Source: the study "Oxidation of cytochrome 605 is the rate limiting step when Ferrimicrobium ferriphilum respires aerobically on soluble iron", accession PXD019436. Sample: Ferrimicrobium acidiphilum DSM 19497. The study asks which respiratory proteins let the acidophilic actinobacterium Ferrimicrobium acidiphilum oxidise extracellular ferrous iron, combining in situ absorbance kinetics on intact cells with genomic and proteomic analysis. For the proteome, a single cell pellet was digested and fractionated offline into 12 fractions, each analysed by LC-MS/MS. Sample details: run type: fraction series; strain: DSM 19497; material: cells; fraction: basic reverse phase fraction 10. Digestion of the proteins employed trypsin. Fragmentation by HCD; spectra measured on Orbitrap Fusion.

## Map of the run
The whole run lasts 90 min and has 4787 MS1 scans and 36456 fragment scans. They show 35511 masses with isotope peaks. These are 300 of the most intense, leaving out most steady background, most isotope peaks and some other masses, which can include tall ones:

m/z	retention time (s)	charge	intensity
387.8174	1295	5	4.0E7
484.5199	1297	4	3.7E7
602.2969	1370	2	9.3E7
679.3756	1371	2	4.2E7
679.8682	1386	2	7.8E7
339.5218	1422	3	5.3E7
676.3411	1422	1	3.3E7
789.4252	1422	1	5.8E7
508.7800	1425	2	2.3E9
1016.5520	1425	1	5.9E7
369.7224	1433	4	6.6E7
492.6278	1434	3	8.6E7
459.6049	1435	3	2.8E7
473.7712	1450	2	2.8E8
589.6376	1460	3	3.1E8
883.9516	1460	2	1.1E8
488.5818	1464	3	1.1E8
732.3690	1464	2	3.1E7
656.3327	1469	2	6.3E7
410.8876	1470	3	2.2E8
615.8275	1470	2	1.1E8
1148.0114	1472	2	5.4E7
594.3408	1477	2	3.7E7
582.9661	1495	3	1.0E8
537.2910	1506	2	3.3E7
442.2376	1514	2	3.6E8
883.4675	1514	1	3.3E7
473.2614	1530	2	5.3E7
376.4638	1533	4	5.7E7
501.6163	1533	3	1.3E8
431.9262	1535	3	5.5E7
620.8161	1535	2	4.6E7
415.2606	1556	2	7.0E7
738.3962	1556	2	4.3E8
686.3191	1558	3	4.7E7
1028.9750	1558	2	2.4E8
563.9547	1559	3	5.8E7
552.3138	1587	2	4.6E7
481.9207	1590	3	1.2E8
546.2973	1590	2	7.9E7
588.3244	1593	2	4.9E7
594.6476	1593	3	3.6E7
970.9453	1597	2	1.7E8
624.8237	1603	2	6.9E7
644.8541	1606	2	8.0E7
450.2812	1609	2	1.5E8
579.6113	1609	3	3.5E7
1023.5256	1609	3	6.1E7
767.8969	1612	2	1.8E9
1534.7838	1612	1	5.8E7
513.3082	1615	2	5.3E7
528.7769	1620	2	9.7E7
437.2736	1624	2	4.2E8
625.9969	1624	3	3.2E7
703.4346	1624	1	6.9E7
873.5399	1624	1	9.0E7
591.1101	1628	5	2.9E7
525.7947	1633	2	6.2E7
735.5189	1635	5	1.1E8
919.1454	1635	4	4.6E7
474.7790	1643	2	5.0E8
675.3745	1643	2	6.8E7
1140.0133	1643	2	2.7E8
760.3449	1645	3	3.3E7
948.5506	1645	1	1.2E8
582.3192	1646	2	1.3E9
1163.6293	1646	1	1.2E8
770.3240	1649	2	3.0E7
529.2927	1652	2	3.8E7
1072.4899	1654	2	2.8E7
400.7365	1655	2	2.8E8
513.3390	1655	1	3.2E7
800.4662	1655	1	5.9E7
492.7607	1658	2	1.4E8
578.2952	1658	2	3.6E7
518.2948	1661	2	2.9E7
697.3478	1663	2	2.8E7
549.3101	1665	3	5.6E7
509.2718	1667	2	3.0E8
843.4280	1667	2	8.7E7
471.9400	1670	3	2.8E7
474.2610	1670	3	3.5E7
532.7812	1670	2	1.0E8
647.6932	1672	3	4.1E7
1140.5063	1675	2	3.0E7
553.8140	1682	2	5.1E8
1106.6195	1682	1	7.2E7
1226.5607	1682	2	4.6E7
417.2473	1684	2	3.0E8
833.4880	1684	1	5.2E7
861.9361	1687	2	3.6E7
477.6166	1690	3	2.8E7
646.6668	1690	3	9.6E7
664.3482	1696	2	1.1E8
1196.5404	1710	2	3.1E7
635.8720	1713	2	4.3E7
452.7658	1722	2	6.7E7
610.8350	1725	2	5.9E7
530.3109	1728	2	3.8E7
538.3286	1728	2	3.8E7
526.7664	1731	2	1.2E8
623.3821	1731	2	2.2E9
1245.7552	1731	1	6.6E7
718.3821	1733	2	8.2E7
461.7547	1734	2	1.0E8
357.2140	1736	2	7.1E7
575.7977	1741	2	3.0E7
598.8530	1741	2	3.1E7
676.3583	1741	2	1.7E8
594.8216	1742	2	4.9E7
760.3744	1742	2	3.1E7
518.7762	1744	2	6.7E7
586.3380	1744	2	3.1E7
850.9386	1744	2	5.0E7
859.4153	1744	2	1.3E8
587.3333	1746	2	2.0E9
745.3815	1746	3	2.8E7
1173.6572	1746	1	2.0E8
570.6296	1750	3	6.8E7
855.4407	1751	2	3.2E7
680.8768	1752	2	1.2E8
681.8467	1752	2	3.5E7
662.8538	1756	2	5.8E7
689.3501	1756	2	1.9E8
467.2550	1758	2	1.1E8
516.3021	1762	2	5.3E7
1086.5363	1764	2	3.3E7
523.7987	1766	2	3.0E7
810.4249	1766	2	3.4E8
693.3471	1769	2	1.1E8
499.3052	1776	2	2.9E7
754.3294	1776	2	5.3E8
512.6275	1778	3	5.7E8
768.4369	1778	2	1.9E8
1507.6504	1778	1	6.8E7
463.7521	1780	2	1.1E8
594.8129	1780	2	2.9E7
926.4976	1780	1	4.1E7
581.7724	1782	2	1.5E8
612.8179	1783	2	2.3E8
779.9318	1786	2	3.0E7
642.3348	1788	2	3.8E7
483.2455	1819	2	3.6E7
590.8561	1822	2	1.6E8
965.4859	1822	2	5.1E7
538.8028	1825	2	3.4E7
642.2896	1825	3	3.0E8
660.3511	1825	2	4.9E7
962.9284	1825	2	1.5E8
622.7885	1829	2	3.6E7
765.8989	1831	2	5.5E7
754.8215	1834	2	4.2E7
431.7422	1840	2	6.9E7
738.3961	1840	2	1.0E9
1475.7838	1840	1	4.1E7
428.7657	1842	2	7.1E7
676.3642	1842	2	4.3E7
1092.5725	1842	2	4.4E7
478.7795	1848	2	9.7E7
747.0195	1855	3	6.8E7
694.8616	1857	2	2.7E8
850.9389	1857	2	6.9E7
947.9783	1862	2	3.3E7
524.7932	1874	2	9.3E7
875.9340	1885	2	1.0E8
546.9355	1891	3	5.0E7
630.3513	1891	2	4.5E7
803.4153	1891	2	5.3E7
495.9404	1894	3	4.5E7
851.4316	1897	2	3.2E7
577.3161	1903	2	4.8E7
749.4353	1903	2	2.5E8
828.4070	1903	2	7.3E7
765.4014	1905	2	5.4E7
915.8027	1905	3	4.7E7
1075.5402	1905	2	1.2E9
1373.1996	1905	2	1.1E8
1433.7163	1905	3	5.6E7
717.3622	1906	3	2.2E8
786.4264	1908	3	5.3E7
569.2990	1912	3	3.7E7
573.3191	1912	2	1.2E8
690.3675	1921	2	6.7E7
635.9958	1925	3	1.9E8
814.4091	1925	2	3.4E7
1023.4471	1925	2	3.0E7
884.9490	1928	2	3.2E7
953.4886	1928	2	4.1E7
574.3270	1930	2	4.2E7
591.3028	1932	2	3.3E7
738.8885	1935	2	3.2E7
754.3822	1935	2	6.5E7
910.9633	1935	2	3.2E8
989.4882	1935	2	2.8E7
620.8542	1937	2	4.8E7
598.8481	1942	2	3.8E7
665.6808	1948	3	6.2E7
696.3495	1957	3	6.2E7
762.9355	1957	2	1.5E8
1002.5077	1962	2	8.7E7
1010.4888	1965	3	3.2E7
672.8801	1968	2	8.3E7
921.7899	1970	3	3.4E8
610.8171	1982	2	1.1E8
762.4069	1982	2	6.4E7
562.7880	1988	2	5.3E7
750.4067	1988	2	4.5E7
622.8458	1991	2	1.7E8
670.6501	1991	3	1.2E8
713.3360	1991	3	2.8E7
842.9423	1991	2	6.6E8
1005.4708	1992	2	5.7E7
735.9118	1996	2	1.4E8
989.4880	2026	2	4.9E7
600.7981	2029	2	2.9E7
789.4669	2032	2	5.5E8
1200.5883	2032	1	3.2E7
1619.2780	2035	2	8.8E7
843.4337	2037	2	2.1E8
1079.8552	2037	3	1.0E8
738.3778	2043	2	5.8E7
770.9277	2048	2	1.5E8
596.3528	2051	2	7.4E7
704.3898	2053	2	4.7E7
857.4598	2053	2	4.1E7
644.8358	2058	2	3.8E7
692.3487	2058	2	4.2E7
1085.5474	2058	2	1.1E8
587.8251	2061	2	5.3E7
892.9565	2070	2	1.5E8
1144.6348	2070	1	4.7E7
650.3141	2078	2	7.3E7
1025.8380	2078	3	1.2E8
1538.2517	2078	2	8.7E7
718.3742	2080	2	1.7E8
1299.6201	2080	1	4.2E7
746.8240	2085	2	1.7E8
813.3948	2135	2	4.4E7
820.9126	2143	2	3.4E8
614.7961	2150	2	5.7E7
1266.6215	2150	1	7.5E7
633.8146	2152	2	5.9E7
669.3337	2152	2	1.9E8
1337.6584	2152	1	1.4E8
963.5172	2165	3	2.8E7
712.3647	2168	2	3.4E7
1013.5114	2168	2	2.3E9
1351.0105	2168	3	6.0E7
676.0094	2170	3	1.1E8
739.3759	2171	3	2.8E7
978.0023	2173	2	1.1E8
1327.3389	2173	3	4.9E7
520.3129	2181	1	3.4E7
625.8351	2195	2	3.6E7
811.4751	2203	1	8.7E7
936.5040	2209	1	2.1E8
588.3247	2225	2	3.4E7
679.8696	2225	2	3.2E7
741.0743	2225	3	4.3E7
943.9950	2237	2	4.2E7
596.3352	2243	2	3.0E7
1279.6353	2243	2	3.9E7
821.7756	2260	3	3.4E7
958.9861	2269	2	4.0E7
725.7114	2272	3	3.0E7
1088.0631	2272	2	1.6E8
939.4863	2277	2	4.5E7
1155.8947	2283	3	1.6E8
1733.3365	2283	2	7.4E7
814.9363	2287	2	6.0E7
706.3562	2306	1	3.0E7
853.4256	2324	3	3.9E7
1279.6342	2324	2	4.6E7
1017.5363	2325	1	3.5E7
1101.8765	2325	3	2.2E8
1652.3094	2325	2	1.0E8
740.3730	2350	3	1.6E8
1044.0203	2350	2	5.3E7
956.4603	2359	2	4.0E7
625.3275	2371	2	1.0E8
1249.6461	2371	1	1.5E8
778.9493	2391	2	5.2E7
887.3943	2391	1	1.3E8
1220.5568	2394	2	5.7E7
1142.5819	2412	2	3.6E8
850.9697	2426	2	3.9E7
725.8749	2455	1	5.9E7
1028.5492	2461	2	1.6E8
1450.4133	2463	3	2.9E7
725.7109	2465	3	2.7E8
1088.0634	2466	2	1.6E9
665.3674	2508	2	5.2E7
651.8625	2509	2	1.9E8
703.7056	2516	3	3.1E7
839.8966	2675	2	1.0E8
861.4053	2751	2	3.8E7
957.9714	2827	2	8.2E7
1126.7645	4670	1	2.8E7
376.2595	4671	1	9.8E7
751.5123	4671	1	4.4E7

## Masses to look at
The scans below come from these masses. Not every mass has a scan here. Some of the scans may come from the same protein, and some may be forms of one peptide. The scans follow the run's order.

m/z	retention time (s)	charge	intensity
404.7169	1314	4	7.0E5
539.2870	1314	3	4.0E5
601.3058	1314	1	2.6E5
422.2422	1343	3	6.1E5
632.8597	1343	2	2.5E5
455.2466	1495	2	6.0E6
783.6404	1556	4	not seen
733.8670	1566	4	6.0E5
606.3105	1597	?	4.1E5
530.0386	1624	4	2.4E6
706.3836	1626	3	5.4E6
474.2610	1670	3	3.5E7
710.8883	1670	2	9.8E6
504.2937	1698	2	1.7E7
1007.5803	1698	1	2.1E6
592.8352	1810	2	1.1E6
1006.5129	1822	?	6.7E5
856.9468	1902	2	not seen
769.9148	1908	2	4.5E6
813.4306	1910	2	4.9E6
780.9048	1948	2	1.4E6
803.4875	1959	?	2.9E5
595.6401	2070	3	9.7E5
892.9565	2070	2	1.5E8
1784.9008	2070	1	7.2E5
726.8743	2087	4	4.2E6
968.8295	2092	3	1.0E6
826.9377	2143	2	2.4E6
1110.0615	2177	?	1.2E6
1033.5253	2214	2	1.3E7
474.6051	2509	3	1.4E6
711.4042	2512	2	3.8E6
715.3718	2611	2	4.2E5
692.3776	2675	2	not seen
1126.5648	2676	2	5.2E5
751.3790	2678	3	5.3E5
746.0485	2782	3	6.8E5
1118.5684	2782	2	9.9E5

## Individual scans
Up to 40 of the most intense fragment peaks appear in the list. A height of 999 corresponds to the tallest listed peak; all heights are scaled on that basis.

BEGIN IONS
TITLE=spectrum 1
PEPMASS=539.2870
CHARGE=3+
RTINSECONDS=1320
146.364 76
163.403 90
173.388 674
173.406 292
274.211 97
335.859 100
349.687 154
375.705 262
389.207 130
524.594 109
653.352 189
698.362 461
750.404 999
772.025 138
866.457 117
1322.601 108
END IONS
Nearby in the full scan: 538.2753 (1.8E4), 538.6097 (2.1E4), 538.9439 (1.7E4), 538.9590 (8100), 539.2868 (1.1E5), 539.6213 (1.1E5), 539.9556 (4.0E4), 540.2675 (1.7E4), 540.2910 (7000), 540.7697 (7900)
What it could be: {"AFHITQPAPGGVGAHR": "about even"}
Ion assignments: 750.40 is y8+, 698.36 is b6+, 375.71 is y8++, 653.35 is y7+, 349.69 is b6++, 389.21 is b7-H2O++, 866.46 is b8+

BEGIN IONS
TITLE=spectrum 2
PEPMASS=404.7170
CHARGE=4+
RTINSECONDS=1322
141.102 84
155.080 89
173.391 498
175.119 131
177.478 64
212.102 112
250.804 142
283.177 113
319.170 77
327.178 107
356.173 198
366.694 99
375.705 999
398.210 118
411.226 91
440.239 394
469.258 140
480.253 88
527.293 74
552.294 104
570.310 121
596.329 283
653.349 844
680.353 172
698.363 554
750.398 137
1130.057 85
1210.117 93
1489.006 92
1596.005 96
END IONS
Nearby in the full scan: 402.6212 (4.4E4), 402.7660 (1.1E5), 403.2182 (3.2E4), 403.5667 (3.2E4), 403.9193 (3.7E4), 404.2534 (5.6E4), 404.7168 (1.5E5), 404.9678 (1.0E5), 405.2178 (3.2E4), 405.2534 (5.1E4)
What it could be: {"AFHITQPAPGGVGAHR": "almost certain"}
Ion assignments: 375.71 is y8++, 653.35 is y7+, 698.36 is b6+, 440.24 is y4+, 596.33 is y6+, 356.17 is b3+, 680.35 is b6-H2O+, 250.80 is y8+++, 469.26 is b4+, 750.40 is y8+, 175.12 is y1+, 570.31 is b5+, 398.21 is b7++, 212.10 is int PGG, 327.18 is y7++, 552.29 is b5-H2O+, 411.23 is y9++, 155.08 is int PG

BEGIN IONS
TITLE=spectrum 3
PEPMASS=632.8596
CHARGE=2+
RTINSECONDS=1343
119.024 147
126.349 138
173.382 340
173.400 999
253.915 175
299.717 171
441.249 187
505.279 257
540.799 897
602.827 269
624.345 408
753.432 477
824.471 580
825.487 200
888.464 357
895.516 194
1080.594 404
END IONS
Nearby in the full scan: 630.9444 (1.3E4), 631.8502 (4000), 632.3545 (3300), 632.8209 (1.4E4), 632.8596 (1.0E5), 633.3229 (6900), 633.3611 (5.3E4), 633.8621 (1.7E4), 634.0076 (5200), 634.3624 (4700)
What it could be: {"AIANAAHLVATGR": "highly likely"}
Ion assignments: 540.80 is y11++, 824.47 is y8+, 753.43 is y7+, 624.35 is precursor-NH3++, 1080.59 is y11+, 505.28 is y10++, 895.52 is y9+, 441.25 is b5+

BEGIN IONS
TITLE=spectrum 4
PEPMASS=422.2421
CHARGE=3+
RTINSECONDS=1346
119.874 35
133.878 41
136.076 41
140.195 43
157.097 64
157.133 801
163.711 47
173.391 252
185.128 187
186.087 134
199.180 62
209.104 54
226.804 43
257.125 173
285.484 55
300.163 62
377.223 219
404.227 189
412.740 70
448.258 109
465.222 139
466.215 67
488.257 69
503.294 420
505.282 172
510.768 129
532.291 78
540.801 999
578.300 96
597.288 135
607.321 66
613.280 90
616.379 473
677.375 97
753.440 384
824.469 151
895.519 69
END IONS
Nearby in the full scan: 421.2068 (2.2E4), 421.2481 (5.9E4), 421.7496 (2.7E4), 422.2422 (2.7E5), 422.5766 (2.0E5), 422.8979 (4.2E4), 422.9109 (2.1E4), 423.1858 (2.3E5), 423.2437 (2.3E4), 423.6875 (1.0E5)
Same neutral mass as scan 3, at another charge and at about the same time. The peaks in common include scan 3's y7+, y8+, y9+, y10++ and y11++.
What it could be: {"AIANAAHLVATGR": "almost certain"}
Ion assignments: 540.80 is y11++, 157.13 is a2+, 616.38 is y6+, 503.29 is y5+, 753.44 is y7+, 377.22 is y7++, 404.23 is y4+, 185.13 is b2+, 257.13 is int ANA, 505.28 is y10++, 824.47 is y8+, 186.09 is int AN, 448.26 is y9++, 532.29 is y11-NH3++, 412.74 is y8++, 895.52 is y9+, 209.10 is int AH

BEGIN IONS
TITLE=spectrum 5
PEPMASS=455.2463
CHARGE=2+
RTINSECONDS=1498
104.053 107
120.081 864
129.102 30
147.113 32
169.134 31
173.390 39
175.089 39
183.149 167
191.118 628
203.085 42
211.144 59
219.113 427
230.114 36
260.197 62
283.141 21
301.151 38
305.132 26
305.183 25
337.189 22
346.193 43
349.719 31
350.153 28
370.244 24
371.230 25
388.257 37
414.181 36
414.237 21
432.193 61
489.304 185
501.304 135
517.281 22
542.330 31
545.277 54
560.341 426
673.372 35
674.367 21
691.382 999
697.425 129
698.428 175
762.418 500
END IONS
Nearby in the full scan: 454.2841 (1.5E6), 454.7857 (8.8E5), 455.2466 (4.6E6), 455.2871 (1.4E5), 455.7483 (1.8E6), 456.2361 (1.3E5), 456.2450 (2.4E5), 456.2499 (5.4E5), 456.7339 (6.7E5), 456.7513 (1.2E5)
What it could be: {"FAMATQIK": "almost certain"}
Ion assignments: 691.38 is y6+, 120.08 is immonium F, 191.12 is a2+, 762.42 is y7+, 219.11 is b2+, 560.34 is y5+, 489.30 is y4+, 104.05 is immonium M, 260.20 is y2+, 432.19 is int MATQ, 346.19 is y6++, 203.09 is int AM, 175.09 is int AM-CO, 301.15 is int ATQ, 388.26 is y3+, 230.11 is int TQ, 673.37 is y6-H2O+, 147.11 is y1+, 542.33 is y5-H2O+, 129.10 is y1-H2O+, 350.15 is b3+, 371.23 is y3-NH3+, 370.24 is y3-H2O+, 337.19 is y6-H2O++, 414.24 is int ATQI, 283.14 is int ATQ-H2O

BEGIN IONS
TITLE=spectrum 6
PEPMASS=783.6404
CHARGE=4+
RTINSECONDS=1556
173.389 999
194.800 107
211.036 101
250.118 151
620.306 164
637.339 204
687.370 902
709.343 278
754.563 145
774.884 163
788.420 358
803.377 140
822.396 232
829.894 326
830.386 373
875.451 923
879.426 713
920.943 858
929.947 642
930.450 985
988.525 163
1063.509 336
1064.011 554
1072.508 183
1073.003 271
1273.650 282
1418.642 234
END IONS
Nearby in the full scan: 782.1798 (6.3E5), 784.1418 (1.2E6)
What it could be: {"AQSLGLHHTHYGDPSGVTPSTLSTPSDQLK": "highly likely"}
Ion assignments: 930.45 is b18++ M+1, 875.45 is y8+, 687.37 is y6+, 920.94 is b18-H2O++, 879.43 is b17++, 929.95 is b18++, 1064.01 is b21-NH3++, 788.42 is y7+, 1063.51 is b21-H2O++, 829.89 is b16++, 1273.65 is y12+, 709.34 is b13++, 1073.00 is b21++ M+1, 637.34 is y12++, 1072.51 is b21++, 620.31 is b18+++, 988.53 is y9+

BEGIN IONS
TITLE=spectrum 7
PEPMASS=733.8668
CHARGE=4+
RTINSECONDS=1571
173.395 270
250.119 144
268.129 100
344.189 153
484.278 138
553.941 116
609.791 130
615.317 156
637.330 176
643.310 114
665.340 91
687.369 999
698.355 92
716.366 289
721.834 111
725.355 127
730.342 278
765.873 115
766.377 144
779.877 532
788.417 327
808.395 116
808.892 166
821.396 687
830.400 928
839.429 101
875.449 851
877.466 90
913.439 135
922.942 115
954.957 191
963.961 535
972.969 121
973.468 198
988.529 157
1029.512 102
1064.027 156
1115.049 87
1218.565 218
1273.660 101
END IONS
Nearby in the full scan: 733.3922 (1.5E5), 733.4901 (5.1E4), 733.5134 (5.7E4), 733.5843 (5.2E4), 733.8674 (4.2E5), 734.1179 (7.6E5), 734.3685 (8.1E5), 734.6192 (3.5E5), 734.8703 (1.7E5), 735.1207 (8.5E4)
Relative to scan 6, the neutral mass is about 199.09 Da lighter. The peaks in common include scan 6's y6+, y7+, y8+, y9+, y12+ and y12++. Moved by the same mass, divided by the ion's charge: that scan's b13++ to 609.79 (b11++ here), b16++ to 730.34 (b14++ here), b17++ to 779.88 (b15++ here), b18++ to 830.40 (b16++ here), b18+++ to 553.94 (b16+++ here).
What it could be: {"SLGLHHTHYGDPSGVTPSTLSTPSDQLK": "highly likely"}
Ion assignments: 687.37 is y6+, 830.40 is b16++, 875.45 is y8+, 821.40 is b16-H2O++, 963.96 is b19-H2O++, 779.88 is b15++, 788.42 is y7+, 730.34 is b14++, 1218.57 is b11+, 973.47 is b19++ M+1, 637.33 is y12++, 988.53 is y9+, 1064.03 is b21-H2O++, 344.19 is y6++, 913.44 is b18-H2O++, 609.79 is b11++, 972.97 is b19++, 553.94 is b16+++, 1029.51 is b20++, 1273.66 is y12+

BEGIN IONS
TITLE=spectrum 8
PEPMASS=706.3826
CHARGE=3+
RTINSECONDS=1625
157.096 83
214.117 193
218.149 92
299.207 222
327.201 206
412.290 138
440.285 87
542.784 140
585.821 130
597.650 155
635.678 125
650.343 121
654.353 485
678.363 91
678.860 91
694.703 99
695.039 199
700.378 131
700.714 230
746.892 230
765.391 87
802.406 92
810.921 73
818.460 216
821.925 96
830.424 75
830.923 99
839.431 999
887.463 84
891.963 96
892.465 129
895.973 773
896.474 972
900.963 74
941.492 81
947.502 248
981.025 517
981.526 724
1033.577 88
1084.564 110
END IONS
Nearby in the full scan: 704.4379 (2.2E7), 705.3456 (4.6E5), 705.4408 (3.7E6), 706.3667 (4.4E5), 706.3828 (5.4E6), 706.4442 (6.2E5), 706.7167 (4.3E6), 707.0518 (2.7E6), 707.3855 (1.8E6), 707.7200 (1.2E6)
What it could be: {"GVGLLGQHGTIHETEIASVAK": "almost certain"}
Ion assignments: 839.43 is y16++, 896.47 is y17++ M+1, 895.97 is y17++, 981.53 is y19++ M+1, 981.03 is y19++, 654.35 is y19+++, 947.50 is y9+, 700.71 is precursor-NH3+++, 746.89 is y14++, 299.21 is y3-H2O+, 818.46 is y8+, 327.20 is b4+, 214.12 is b3+, 542.78 is y10++, 412.29 is a5+, 700.38 is precursor-H2O+++, 585.82 is b12++, 892.47 is b18-H2O++ M+1, 650.34 is b13++, 1084.56 is y10+, 830.92 is y16-NH3++, 891.96 is b18-H2O++, 821.93 is b16++, 218.15 is y2+, 678.86 is y13++ M+1, 678.36 is y13++, 1033.58 is b11+, 765.39 is b15++, 440.29 is b5+, 887.46 is y17-NH3++, 157.10 is b2+, 941.49 is b19-H2O++, 830.42 is y16-H2O++, 900.96 is b18++, 810.92 is y15++

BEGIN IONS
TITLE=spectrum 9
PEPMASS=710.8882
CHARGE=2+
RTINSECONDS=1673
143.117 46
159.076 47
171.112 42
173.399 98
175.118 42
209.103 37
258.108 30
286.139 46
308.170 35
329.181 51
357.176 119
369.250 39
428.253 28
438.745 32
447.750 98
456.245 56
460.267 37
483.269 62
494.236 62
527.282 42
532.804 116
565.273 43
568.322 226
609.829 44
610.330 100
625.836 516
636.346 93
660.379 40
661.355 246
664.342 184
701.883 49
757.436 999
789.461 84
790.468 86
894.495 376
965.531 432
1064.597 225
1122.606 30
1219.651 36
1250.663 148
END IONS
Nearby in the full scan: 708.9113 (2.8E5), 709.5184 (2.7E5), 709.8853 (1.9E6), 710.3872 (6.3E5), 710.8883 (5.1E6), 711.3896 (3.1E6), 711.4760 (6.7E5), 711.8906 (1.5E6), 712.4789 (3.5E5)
What it could be: {"VAN(deam)AVAHPSIVWR": "almost certain"}
Ion assignments: 757.44 is y6+, 625.84 is y11++, 965.53 is y8+, 894.50 is y7+, 661.36 is y12++, 568.32 is y10++, 1064.60 is y9+, 664.34 is b7+, 1250.66 is y11+, 357.18 is b4+, 532.80 is y9++, 447.75 is y7++, 636.35 is a7+, 483.27 is y8++, 456.25 is b5+, 329.18 is a4+, 701.88 is precursor-H2O++, 143.12 is a2+, 286.14 is b3+, 175.12 is y1+, 527.28 is b6+, 171.11 is b2+, 660.38 is y5+, 460.27 is y3+, 209.10 is int AH, 308.17 is int VAH, 438.75 is y7-H2O++, 258.11 is int AN(deam)A, 428.25 is a5+

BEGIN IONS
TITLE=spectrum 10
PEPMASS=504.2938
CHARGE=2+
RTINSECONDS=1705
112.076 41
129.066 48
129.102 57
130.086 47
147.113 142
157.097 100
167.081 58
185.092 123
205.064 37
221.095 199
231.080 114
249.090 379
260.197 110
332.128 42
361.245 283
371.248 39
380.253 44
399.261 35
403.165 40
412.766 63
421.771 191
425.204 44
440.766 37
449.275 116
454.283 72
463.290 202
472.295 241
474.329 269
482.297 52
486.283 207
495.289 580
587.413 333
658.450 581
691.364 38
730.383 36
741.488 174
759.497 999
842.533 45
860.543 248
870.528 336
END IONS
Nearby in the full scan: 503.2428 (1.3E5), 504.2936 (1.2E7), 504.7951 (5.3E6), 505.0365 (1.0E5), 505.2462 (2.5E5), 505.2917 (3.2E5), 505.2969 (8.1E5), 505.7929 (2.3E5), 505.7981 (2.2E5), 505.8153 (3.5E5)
What it could be: {"M(ox)TTALLTLK": "almost certain"}
Ion assignments: 759.50 is y7+, 658.45 is y6+, 495.29 is precursor-H2O++, 249.09 is b2+, 587.41 is y5+, 361.25 is y3+, 474.33 is y4+, 860.54 is y8+, 472.30 is precursor-CH4SO++, 221.10 is a2+, 421.77 is y8-H2O++, 741.49 is y7-H2O+, 147.11 is y1+, 185.09 is b2-CH4SO+, 231.08 is b2-H2O+, 260.20 is y2+, 129.10 is y1-H2O+, 130.09 is y1-NH3+, 842.53 is y8-H2O+, 380.25 is y7++, 332.13 is b3-H2O+, 403.17 is b4-H2O+, 371.25 is y7-H2O++, 730.38 is b7-H2O+, 399.26 is int TALL

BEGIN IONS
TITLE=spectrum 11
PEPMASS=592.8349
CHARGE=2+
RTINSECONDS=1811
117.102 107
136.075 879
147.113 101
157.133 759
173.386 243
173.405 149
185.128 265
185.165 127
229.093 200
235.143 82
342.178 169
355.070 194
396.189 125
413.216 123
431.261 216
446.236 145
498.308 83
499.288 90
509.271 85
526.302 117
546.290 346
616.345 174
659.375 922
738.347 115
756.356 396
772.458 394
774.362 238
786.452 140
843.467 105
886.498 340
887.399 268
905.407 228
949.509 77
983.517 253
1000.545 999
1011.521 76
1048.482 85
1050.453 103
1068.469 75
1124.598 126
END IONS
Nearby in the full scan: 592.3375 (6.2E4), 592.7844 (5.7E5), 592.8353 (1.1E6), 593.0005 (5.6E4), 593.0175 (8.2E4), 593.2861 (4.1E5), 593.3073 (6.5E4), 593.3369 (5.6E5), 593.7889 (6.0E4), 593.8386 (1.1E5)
What it could be: {"AINNLLDNAVK": "almost certain"}
Ion assignments: 1000.55 is y9+, 659.38 is y6+, 157.13 is a2+, 772.46 is y7+, 546.29 is y5+, 886.50 is y8+, 185.13 is b2+, 983.52 is y9-NH3+, 431.26 is y4+, 229.09 is int NN, 342.18 is int INN, 396.19 is b4-NH3+, 413.22 is b4+, 526.30 is b5+, 147.11 is y1+, 509.27 is b5-NH3+, 498.31 is a5+

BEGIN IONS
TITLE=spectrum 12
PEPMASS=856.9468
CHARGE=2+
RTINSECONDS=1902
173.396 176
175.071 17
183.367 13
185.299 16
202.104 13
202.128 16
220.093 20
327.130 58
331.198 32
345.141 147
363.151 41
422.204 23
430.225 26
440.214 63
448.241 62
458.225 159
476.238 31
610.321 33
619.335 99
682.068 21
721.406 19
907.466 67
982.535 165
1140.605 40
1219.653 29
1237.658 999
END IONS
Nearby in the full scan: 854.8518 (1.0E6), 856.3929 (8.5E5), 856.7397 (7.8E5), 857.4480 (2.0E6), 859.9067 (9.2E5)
What it could be: {"SSSTIPGTPPTVAWPSK": "highly likely"}
Ion assignments: 1237.66 is y12+, 982.54 is y9+, 458.23 is b5-H2O+, 345.14 is b4-H2O+, 619.34 is y12++, 448.24 is a5+, 363.15 is b4+, 1140.61 is y11+, 610.32 is y12-H2O++, 331.20 is y3+, 476.24 is b5+, 1219.65 is y12-H2O+, 175.07 is b2+

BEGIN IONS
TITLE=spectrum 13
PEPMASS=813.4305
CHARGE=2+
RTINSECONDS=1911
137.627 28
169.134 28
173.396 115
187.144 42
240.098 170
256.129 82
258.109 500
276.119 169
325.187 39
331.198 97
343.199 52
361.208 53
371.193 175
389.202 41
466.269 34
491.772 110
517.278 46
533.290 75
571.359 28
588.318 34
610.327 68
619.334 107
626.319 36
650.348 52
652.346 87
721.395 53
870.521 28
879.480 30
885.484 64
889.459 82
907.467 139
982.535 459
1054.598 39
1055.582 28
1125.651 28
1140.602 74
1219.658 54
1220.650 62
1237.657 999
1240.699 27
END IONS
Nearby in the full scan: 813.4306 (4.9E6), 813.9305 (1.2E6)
Relative to scan 12, the neutral mass is about 87.03 Da lighter. The peaks in common include that scan's y3+, y9+, y11+, y12+ and y12++. Moved by the same mass: scan 12's b4+ to 276.12 (b3+ here), b5+ to 389.20 (b4+ here).
What it could be: {"SSTIPGTPPTVAWPSK": "almost certain"}
Ion assignments: 1237.66 is y12+, 258.11 is b3-H2O+, 982.54 is y9+, 371.19 is b4-H2O+, 276.12 is b3+, 491.77 is y9++, 619.33 is y12++, 331.20 is y3+, 652.35 is int PPTVAW, 256.13 is int PGT, 533.29 is y10-H2O++, 1140.60 is y11+, 610.33 is y12-H2O++, 885.48 is y8+, 1219.66 is y12-H2O+, 361.21 is a4+, 517.28 is y4+, 389.20 is b4+, 626.32 is b7-H2O+, 588.32 is y5+, 466.27 is int PPTVA

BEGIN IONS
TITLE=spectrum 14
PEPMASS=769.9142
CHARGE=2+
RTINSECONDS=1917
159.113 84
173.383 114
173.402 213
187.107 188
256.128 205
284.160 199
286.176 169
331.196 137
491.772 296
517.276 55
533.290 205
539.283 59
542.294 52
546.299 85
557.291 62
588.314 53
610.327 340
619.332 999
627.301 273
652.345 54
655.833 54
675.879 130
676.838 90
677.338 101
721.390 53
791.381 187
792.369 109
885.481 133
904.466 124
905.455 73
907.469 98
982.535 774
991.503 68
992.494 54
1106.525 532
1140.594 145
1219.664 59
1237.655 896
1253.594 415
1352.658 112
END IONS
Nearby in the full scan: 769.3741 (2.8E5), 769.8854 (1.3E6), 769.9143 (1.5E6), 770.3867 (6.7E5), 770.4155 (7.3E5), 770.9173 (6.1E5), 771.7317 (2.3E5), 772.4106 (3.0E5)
Relative to scan 13, this peptide measures about 87.03 Da lighter. Recurring here: scan 13's y4+, y5+, y8+, y9+, y9++, y11+, y12+ and y12++.
What it could be: {"STIPGTPPTVAWPSK": "almost certain"}
Ion assignments: 619.33 is y12++, 1237.66 is y12+, 982.54 is y9+, 610.33 is y12-H2O++, 491.77 is y9++, 256.13 is int PGT, 533.29 is y10-H2O++, 284.16 is b3-H2O+, 1140.59 is y11+, 331.20 is y3+, 885.48 is y8+, 675.88 is y13++, 557.29 is b6+, 539.28 is b6-H2O+, 517.28 is y4+, 652.35 is int PPTVAW, 588.31 is y5+, 542.29 is y10++

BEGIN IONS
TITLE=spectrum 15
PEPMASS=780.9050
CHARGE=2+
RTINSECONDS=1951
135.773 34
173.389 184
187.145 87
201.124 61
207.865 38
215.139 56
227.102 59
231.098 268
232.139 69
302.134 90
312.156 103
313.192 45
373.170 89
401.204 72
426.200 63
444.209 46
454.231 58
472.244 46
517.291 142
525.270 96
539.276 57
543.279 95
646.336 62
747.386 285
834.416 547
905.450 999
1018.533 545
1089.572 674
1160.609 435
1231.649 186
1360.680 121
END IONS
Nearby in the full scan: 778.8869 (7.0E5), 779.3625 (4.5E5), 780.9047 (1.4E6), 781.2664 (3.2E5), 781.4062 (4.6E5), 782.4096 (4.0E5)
What it could be: {"VTEAAALASTQ(deam)WVGR": "almost certain"}
Ion assignments: 905.45 is y8+, 1089.57 is y10+, 834.42 is y7+, 1018.53 is y9+, 1160.61 is y11+, 747.39 is y6+, 231.10 is int TE, 1231.65 is y12+, 517.29 is y4+, 1360.68 is y13+, 312.16 is b3-H2O+, 525.27 is b6-H2O+, 543.28 is b6+, 302.13 is int TEA, 373.17 is int TEAA, 401.20 is b4+, 232.14 is y2+, 646.34 is y5+, 201.12 is b2+, 454.23 is b5-H2O+, 472.24 is b5+

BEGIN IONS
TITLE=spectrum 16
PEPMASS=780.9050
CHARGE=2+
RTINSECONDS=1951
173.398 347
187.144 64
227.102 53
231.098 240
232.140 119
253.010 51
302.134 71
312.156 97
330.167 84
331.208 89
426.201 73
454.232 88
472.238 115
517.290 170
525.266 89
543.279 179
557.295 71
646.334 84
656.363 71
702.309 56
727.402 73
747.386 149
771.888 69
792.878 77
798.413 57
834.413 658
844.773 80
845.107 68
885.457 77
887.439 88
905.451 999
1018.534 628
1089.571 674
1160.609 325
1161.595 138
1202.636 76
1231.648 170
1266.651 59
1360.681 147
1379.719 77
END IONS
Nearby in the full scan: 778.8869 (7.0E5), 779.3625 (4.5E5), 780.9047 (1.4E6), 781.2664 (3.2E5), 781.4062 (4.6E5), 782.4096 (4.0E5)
Same precursor as scan 15 and at about the same time. Recurring here: that scan's y6+, y7+, y8+, y9+, y10+, y11+, y12+ and y13+.
What it could be: {"VTEAAALASTQ(deam)WVGR": "almost certain"}
Ion assignments: 905.45 is y8+, 1089.57 is y10+, 834.41 is y7+, 1018.53 is y9+, 1160.61 is y11+, 231.10 is int TE, 543.28 is b6+, 1231.65 is y12+, 517.29 is y4+, 747.39 is y6+, 1360.68 is y13+, 232.14 is y2+, 472.24 is b5+, 312.16 is b3-H2O+, 525.27 is b6-H2O+, 331.21 is y3+, 454.23 is b5-H2O+, 887.44 is y8-H2O+, 646.33 is y5+, 330.17 is b3+, 727.40 is b8+, 656.36 is b7+, 302.13 is int TEA

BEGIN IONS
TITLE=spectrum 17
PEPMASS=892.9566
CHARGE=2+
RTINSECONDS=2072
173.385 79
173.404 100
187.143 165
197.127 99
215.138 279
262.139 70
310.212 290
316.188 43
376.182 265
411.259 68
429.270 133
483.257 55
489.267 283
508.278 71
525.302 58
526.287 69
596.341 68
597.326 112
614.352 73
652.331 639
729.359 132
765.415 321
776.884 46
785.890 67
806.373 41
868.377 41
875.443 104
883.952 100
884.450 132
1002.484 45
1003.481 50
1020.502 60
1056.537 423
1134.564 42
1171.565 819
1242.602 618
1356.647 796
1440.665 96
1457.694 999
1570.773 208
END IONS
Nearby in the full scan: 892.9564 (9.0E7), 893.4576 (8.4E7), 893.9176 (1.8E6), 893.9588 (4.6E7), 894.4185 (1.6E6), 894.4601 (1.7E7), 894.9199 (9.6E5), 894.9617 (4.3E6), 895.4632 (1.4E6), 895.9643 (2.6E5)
What it could be: {"LTITNADYQIYLNDK": "almost certain"}
Ion assignments: 1457.69 is y12+, 1171.57 is y9+, 1356.65 is y11+, 652.33 is y5+, 1242.60 is y10+, 1056.54 is y8+, 765.42 is y6+, 310.21 is b3-H2O+, 489.27 is y4+, 215.14 is b2+, 376.18 is y3+, 1570.77 is y13+, 187.14 is a2+, 429.27 is b4+, 884.45 is precursor-NH3++, 597.33 is b6-NH3+, 883.95 is precursor-H2O++, 197.13 is b2-H2O+, 1440.67 is y12-NH3+, 614.35 is b6+, 262.14 is y2+, 526.29 is b5-NH3+, 411.26 is b4-H2O+, 596.34 is b6-H2O+, 785.89 is y13++, 1020.50 is b9+, 525.30 is b5-H2O+, 1003.48 is b9-NH3+, 776.88 is y13-H2O++, 1002.48 is b9-H2O+, 316.19 is int TIT

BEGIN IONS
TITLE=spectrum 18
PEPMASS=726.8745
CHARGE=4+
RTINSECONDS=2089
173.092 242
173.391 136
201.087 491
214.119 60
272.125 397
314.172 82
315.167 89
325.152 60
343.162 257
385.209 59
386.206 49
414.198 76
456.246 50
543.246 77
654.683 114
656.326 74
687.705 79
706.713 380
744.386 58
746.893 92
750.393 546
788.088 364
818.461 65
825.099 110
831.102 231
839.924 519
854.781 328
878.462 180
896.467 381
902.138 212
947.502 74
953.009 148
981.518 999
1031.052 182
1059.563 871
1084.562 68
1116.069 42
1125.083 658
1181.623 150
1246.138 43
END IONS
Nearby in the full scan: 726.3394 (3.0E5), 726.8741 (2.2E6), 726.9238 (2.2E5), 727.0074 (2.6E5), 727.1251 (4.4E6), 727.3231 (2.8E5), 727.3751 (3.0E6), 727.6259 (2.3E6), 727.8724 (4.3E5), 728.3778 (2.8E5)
Compared with scan 8, the neutral mass is about 787.34 Da heavier. The peaks in common include that scan's y8+, y9+, y10+ and y14++.
What it could be: {"AEAAAEIMGVGLLGQ(deam)HGTIHETEIASVAK": "highly likely"}
Ion assignments: 981.52 is y19++, 1059.56 is y21++, 1125.08 is y22++, 750.39 is y22+++, 839.92 is y16++, 201.09 is b2+, 272.13 is b3+, 896.47 is y17++, 706.71 is y21+++, 788.09 is y23+++, 854.78 is y25+++, 343.16 is b4+, 173.09 is a2+, 831.10 is y24+++, 902.14 is y27+++, 1031.05 is y20++, 878.46 is y26+++, 1181.62 is y23++, 953.01 is y18++, 654.68 is y19+++, 746.89 is y14++, 315.17 is a4+, 314.17 is int AEI, 687.71 is y20+++, 543.25 is b6+, 414.20 is b5+, 656.33 is b7+, 947.50 is y9+, 1084.56 is y10+, 818.46 is y8+, 214.12 is int AAA, 325.15 is b4-H2O+, 385.21 is int AAEI, 386.21 is a5+, 1246.14 is y24++, 1116.07 is y22-H2O++

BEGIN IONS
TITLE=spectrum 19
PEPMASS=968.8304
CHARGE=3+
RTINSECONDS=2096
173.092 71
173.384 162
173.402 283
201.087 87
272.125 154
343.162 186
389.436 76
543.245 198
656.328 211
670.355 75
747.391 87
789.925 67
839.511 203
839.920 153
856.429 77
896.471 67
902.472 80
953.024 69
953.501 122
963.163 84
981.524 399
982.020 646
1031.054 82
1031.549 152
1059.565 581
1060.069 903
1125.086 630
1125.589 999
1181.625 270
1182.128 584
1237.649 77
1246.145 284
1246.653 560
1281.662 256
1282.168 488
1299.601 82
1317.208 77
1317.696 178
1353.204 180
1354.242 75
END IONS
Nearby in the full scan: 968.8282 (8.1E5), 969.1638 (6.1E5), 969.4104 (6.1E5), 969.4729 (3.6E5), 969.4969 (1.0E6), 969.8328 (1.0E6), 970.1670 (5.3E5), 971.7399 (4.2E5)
Same neutral mass and time as scan 18, whose y17++, y18++, y19++, y20++, y21++, y22++, y23++ and y24++ are here too. So this is probably the same peptide, though this scan can't settle it alone.
What it could be: no confident match

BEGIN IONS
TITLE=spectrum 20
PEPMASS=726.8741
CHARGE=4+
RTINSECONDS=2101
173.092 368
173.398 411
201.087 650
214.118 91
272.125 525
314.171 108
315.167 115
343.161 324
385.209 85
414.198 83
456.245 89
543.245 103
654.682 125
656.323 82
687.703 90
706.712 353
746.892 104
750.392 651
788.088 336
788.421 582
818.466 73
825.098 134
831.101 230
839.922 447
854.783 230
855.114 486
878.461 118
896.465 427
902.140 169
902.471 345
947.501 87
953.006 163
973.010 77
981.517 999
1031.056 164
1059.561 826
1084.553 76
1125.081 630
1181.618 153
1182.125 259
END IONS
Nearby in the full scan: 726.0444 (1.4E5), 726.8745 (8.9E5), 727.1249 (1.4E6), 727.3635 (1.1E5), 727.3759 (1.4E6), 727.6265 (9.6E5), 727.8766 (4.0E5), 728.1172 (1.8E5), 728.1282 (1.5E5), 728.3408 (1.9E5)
The same precursor as scan 18 and at about the same time. Recurring here: scan 18's y22++, y22+++, y23++, y23+++, y24+++, y25+++, y26+++ and y27+++.
What it could be: {"AEAAAEIMGVGLLGQ(deam)HGTIHETEIASVAK": "highly likely"}
Ion assignments: 981.52 is y19++, 1059.56 is y21++, 750.39 is y22+++, 201.09 is b2+, 1125.08 is y22++, 788.42 is y23+++ M+1, 272.13 is b3+, 855.11 is y25+++ M+1, 839.92 is y16++, 896.47 is y17++, 173.09 is a2+, 706.71 is y21+++, 902.47 is y27+++ M+1, 788.09 is y23+++, 343.16 is b4+, 1182.13 is y23++ M+1, 854.78 is y25+++, 831.10 is y24+++, 902.14 is y27+++, 1031.06 is y20++, 953.01 is y18++, 1181.62 is y23++, 654.68 is y19+++, 878.46 is y26+++, 315.17 is a4+, 314.17 is int AEI, 746.89 is y14++, 543.25 is b6+, 214.12 is int AAA, 687.70 is y20+++, 947.50 is y9+, 385.21 is int AAEI, 414.20 is b5+, 656.32 is b7+, 973.01 is y19-NH3++, 1084.55 is y10+, 818.47 is y8+

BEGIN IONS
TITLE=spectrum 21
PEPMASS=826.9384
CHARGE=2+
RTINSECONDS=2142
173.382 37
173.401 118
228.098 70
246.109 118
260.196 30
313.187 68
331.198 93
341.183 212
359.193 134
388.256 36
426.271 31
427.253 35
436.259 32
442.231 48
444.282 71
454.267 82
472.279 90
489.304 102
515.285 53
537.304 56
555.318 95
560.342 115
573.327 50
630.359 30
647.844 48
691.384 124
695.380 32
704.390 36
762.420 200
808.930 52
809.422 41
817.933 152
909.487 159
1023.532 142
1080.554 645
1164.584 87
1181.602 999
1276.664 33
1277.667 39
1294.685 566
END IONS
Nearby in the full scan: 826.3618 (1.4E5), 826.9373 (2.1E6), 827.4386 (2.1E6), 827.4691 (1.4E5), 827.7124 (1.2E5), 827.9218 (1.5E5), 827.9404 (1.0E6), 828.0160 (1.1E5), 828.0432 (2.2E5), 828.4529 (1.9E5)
Relative to scan 5, this peptide measures about 743.38 Da heavier. Shared peaks include that scan's y2+, y3+, y4+, y5+, y6+ and y7+.
What it could be: {"TGSILTGNFAMATQIK": "almost certain"}
Ion assignments: 1181.60 is y11+, 1080.55 is y10+, 1294.69 is y12+, 341.18 is b4-H2O+, 762.42 is y7+, 909.49 is y8+, 817.93 is precursor-H2O++, 1023.53 is y9+, 359.19 is b4+, 691.38 is y6+, 246.11 is b3+, 560.34 is y5+, 489.30 is y4+, 555.32 is b6-H2O+, 331.20 is a4+, 472.28 is b5+, 1164.58 is b12+, 454.27 is b5-H2O+, 444.28 is a5+, 228.10 is b3-H2O+, 573.33 is b6+, 647.84 is y12++, 1277.67 is y12-NH3+, 388.26 is y3+, 704.39 is y13++, 1276.66 is y12-H2O+, 695.38 is y13-H2O++, 260.20 is y2+

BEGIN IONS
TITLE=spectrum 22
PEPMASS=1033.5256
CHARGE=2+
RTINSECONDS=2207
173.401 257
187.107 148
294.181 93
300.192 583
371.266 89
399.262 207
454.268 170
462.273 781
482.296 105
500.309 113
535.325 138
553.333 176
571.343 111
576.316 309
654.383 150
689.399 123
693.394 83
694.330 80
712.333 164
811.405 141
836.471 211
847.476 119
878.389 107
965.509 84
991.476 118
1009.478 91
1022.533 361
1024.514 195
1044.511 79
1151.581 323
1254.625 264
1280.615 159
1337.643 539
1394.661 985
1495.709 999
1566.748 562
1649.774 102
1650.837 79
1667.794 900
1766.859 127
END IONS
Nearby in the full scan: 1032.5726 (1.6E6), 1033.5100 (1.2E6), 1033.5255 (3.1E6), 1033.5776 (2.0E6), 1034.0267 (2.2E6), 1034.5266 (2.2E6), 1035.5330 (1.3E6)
What it could be: {"SVLVTATGGEEGEFLNPAFK": "almost certain"}
Ion assignments: 1495.71 is y14+, 1394.66 is y13+, 1667.79 is y16+, 462.27 is y4+, 300.19 is b3+, 1566.75 is y15+, 1337.64 is y12+, 1022.53 is y9+, 1151.58 is y10+, 576.32 is y5+, 836.47 is y7+, 399.26 is b4+, 1024.51 is precursor-H2O++, 553.33 is b6-H2O+, 1280.62 is y11+, 654.38 is b7-H2O+, 187.11 is b2+, 1766.86 is y17+, 689.40 is y6+, 500.31 is b5+, 571.34 is b6+, 482.30 is b5-H2O+, 1649.77 is y16-H2O+, 294.18 is y2+, 371.27 is a4+, 965.51 is y8+

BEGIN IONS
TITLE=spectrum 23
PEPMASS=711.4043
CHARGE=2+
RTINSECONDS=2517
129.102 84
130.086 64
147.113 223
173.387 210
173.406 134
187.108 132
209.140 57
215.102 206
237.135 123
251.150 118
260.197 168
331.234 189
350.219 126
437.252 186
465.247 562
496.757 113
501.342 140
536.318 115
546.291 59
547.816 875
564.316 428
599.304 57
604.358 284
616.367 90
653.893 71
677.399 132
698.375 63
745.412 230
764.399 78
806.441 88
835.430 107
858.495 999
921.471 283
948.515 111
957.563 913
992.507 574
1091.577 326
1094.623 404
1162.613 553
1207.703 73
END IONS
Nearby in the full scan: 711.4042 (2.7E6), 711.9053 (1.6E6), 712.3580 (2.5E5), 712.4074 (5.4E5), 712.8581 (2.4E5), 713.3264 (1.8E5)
What it could be: {"DVLHVIEDAVAIK": "almost certain"}
Ion assignments: 858.50 is y8+, 957.56 is y9+, 547.82 is y10++, 992.51 is b9+, 465.25 is b4+, 1162.61 is b11+, 564.32 is b5+, 1094.62 is y10+, 1091.58 is b10+, 604.36 is y11++, 921.47 is b8+, 745.41 is y7+, 147.11 is y1+, 215.10 is b2+, 331.23 is y3+, 437.25 is a4+, 260.20 is y2+, 501.34 is y5+, 187.11 is a2+, 677.40 is b6+, 350.22 is int VLH, 237.14 is int HV, 251.15 is int LH, 536.32 is a5+, 496.76 is b9++, 616.37 is y6+, 806.44 is b7+, 129.10 is y1-H2O+, 1207.70 is y11+, 653.89 is y12++, 130.09 is y1-NH3+, 546.29 is b10++, 209.14 is int HV-CO

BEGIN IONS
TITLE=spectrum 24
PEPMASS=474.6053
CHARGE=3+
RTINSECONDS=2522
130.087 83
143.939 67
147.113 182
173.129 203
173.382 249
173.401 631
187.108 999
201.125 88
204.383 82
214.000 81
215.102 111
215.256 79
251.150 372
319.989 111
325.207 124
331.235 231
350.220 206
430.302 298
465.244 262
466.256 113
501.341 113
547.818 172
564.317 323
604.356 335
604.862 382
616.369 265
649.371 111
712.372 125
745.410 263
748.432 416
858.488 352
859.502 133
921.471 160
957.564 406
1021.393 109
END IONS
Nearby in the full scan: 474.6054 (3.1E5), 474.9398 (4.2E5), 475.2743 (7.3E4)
The same neutral mass as scan 23, at another charge and at about the same time. Recurring here: that scan's y3+, y5+, y6+, y7+, y8+, y9+, y10++ and y11++.
What it could be: {"DVLHVIEDAVAIK": "almost certain"}
Ion assignments: 187.11 is a2+, 957.56 is y9+, 604.86 is y11++ M+1, 251.15 is int LH, 858.49 is y8+, 604.36 is y11++, 564.32 is b5+, 430.30 is y4+, 616.37 is y6+, 745.41 is y7+, 465.24 is b4+, 331.24 is y3+, 350.22 is int VLH, 147.11 is y1+, 547.82 is y10++, 921.47 is b8+, 501.34 is y5+, 215.10 is b2+, 130.09 is y1-NH3+

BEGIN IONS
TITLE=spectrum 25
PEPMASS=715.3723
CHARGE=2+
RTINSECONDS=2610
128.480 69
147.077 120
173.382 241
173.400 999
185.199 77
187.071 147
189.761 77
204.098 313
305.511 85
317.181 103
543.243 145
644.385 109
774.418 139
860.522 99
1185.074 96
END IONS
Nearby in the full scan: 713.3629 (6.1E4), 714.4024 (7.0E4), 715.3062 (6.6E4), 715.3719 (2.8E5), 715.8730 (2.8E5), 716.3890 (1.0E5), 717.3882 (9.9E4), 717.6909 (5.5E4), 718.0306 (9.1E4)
What it could be: {"AEAAAEIMGVGLLGQ": "highly likely"}
Ion assignments: 204.10 is y2+, 187.07 is y2-NH3+, 543.24 is b6+, 774.42 is y8+, 147.08 is y1+, 317.18 is y3+

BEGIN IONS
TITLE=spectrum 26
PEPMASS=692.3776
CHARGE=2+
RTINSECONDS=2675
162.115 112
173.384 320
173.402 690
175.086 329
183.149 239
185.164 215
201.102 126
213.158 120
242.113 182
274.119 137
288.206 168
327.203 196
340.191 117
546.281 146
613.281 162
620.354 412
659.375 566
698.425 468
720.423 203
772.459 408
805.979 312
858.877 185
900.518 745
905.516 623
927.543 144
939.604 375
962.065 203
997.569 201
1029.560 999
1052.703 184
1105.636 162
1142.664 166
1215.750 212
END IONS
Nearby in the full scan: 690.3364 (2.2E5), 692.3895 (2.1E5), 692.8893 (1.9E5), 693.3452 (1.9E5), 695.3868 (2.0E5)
What it could be: {"SGPIEQLIEQ(deam)LR": "almost certain"}
Ion assignments: 1029.56 is y8+, 900.52 is y7+, 659.38 is y5+, 620.35 is y10++, 772.46 is y6+, 242.11 is b3+, 288.21 is y2+, 340.19 is int PIE

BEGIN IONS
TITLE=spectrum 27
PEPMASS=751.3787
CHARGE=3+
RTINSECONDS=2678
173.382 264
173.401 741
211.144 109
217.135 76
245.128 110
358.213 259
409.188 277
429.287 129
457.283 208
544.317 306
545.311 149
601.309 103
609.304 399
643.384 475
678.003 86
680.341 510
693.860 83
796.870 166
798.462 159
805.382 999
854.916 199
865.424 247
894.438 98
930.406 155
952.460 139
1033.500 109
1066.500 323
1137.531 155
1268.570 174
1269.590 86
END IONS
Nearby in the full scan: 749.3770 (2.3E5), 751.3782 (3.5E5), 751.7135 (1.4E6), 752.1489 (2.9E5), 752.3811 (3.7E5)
What it could be: {"VSPFLVPLMMANSNAASISM(ox)R": "almost certain"}
Ion assignments: 805.38 is y15++, 680.34 is y6+, 643.38 is b6+, 609.30 is y5+, 1066.50 is y10+, 544.32 is b5+, 409.19 is y3+, 358.21 is int PFL, 865.42 is y8+, 457.28 is int PFLV, 854.92 is y16++, 1268.57 is y12+, 796.87 is y15-NH3++, 1137.53 is y11+, 952.46 is y9+, 245.13 is int PF, 211.14 is int PL, 217.14 is int PF-CO

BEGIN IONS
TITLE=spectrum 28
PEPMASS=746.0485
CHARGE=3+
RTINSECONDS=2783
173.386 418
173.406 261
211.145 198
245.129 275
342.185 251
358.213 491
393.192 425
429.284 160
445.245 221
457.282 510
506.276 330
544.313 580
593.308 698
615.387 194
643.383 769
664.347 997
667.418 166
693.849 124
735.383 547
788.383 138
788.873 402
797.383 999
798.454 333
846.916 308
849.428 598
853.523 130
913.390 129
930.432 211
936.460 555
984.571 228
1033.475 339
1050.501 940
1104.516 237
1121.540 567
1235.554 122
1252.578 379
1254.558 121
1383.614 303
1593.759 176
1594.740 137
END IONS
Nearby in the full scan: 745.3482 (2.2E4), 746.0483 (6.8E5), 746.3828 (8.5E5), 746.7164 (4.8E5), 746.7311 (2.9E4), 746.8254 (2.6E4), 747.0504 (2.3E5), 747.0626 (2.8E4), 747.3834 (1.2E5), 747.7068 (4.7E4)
Relative to scan 27, this peptide measures about 15.99 Da lighter. The peaks in common include scan 27's b5+ and b6+. Moved by the same mass: scan 27's y3+ to 393.19, y5+ to 593.31, y6+ to 664.35, y8+ to 849.43, y9+ to 936.46.
What it could be: {"VSPFLVPLMMANSNAASISMR": "almost certain"}
Ion assignments: 797.38 is y15++, 664.35 is y6+, 1050.50 is y10+, 643.38 is b6+, 593.31 is y5+, 849.43 is y8+, 544.31 is b5+, 1121.54 is y11+, 936.46 is y9+, 735.38 is y7+, 457.28 is int PFLV, 358.21 is int PFL, 393.19 is y3+, 788.87 is y15-NH3++, 1252.58 is y12+, 1033.48 is y10-NH3+, 506.28 is y4+, 846.92 is y16++, 1383.61 is y13+, 245.13 is y4-NH3++, 342.19 is int PLM, 1104.52 is y11-NH3+, 445.25 is int SPFL, 211.15 is int PL, 615.39 is a6+, 1593.76 is y15+, 667.42 is int PFLVPL, 788.38 is y15-H2O++, 853.52 is b8+, 1235.55 is y12-NH3+

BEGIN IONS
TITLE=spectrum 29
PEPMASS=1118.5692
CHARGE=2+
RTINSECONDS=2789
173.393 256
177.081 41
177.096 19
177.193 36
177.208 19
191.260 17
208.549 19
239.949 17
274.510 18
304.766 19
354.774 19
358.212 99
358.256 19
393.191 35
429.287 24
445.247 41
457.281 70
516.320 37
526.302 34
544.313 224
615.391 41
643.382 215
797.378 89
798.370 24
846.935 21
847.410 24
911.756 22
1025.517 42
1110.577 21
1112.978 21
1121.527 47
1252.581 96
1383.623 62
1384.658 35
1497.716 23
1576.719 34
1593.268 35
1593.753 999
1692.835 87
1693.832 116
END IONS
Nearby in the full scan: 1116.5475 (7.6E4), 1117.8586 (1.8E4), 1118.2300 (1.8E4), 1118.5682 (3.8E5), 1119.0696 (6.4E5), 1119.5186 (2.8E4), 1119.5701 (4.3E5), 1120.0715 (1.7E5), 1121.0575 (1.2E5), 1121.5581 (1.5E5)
Same neutral mass as scan 28, in a different charge state and at about the same time. Shared peaks include scan 28's b5+, b6+, y3+, y11+, y12+, y13+, y15+ and y15++.
What it could be: {"VSPFLVPLMMANSNAASISMR": "highly likely"}
Ion assignments: 1593.75 is y15+, 544.31 is b5+, 643.38 is b6+, 1693.83 is y16+ M+1, 358.21 is int PFL, 1252.58 is y12+, 797.38 is y15++, 1692.84 is y16+, 457.28 is int PFLV, 1383.62 is y13+, 1121.53 is y11+, 1025.52 is y19++, 445.25 is int SPFL, 516.32 is a5+, 393.19 is y3+, 526.30 is b5-H2O+, 1576.72 is y15-NH3+

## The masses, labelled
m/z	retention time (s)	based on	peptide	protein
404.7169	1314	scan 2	AFHITQPAPGGVGAHR	fabF2
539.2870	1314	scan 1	AFHITQPAPGGVGAHR (uncertain)	fabF2, if the peptide is right
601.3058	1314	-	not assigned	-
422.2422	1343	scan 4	AIANAAHLVATGR	fabF2
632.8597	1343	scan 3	AIANAAHLVATGR	fabF2
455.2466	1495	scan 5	FAMATQIK	D-alanyl-D-alanine carboxypeptidase (A0A0D8FWD0)
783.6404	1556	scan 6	AQSLGLHHTHYGDPSGVTPSTLSTPSDQLK	D-alanyl-D-alanine carboxypeptidase (A0A0D8FWD0)
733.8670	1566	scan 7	SLGLHHTHYGDPSGVTPSTLSTPSDQLK	D-alanyl-D-alanine carboxypeptidase (A0A0D8FWD0)
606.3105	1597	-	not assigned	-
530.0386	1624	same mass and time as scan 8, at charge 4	GVGLLGQHGTIHETEIASVAK	D-alanyl-D-alanine carboxypeptidase (A0A0D8FWD0)
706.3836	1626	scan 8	GVGLLGQHGTIHETEIASVAK	D-alanyl-D-alanine carboxypeptidase (A0A0D8FWD0)
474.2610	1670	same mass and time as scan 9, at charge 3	VAN(deam)AVAHPSIVWR	D-alanyl-D-alanine carboxypeptidase (A0A0D8FWD0)
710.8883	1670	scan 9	VAN(deam)AVAHPSIVWR	D-alanyl-D-alanine carboxypeptidase (A0A0D8FWD0)
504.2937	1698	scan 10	M(ox)TTALLTLK	D-alanyl-D-alanine carboxypeptidase (A0A0D8FWD0)
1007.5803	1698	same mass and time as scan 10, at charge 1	M(ox)TTALLTLK	D-alanyl-D-alanine carboxypeptidase (A0A0D8FWD0)
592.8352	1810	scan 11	AINNLLDNAVK	mprB
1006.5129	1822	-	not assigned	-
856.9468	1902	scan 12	SSSTIPGTPPTVAWPSK	D-alanyl-D-alanine carboxypeptidase (A0A0D8FWD0)
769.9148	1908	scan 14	STIPGTPPTVAWPSK	D-alanyl-D-alanine carboxypeptidase (A0A0D8FWD0)
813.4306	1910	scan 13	SSTIPGTPPTVAWPSK	D-alanyl-D-alanine carboxypeptidase (A0A0D8FWD0)
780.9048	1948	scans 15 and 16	VTEAAALASTQ(deam)WVGR	glpX
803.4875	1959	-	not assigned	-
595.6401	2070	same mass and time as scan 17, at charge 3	LTITNADYQIYLNDK	D-alanyl-D-alanine carboxypeptidase (A0A0D8FWD0)
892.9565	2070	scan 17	LTITNADYQIYLNDK	D-alanyl-D-alanine carboxypeptidase (A0A0D8FWD0)
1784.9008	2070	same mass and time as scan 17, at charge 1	LTITNADYQIYLNDK	D-alanyl-D-alanine carboxypeptidase (A0A0D8FWD0)
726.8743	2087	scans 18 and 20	AEAAAEIMGVGLLGQ(deam)HGTIHETEIASVAK	D-alanyl-D-alanine carboxypeptidase (A0A0D8FWD0)
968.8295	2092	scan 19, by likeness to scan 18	AEAAAEIMGVGLLGQ(deam)HGTIHETEIASVAK	D-alanyl-D-alanine carboxypeptidase (A0A0D8FWD0)
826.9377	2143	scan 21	TGSILTGNFAMATQIK	D-alanyl-D-alanine carboxypeptidase (A0A0D8FWD0)
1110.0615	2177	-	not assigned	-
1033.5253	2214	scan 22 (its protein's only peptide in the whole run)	SVLVTATGGEEGEFLNPAFK	mca1 (rests on one peptide)
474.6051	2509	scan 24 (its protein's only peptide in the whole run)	DVLHVIEDAVAIK	Acetyltransferase Pat (A0A0D8FS62) (rests on one peptide)
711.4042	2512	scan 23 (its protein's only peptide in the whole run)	DVLHVIEDAVAIK	Acetyltransferase Pat (A0A0D8FS62) (rests on one peptide)
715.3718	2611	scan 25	AEAAAEIMGVGLLGQ	D-alanyl-D-alanine carboxypeptidase (A0A0D8FWD0)
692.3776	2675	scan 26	SGPIEQLIEQ(deam)LR	wbbL2
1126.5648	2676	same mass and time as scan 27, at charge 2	VSPFLVPLMMANSNAASISM(ox)R	fabF2
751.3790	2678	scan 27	VSPFLVPLMMANSNAASISM(ox)R	fabF2
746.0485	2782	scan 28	VSPFLVPLMMANSNAASISMR	fabF2
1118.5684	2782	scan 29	VSPFLVPLMMANSNAASISMR	fabF2

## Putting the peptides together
- Scans 2, 3, 4, 27, 28 and 29: 3 peptides of 3-oxoacyl-[acyl-carrier-protein] synthase 2 (fabF2, A0A0D8FRM2). These scans cover residues 123-143, 163-175 and 255-270 of its 400 residues. Scan 1 may belong here too.
- Scans 5, 6, 7, 8, 9, 10, 12, 13, 14, 17, 18, 20, 21 and 25: 13 peptides of D-alanyl-D-alanine carboxypeptidase (FEAC_08450, A0A0D8FWD0). These scans cover residues 63-117, 130-144, 199-228, 273-288 and 405-417 of its 421 residues.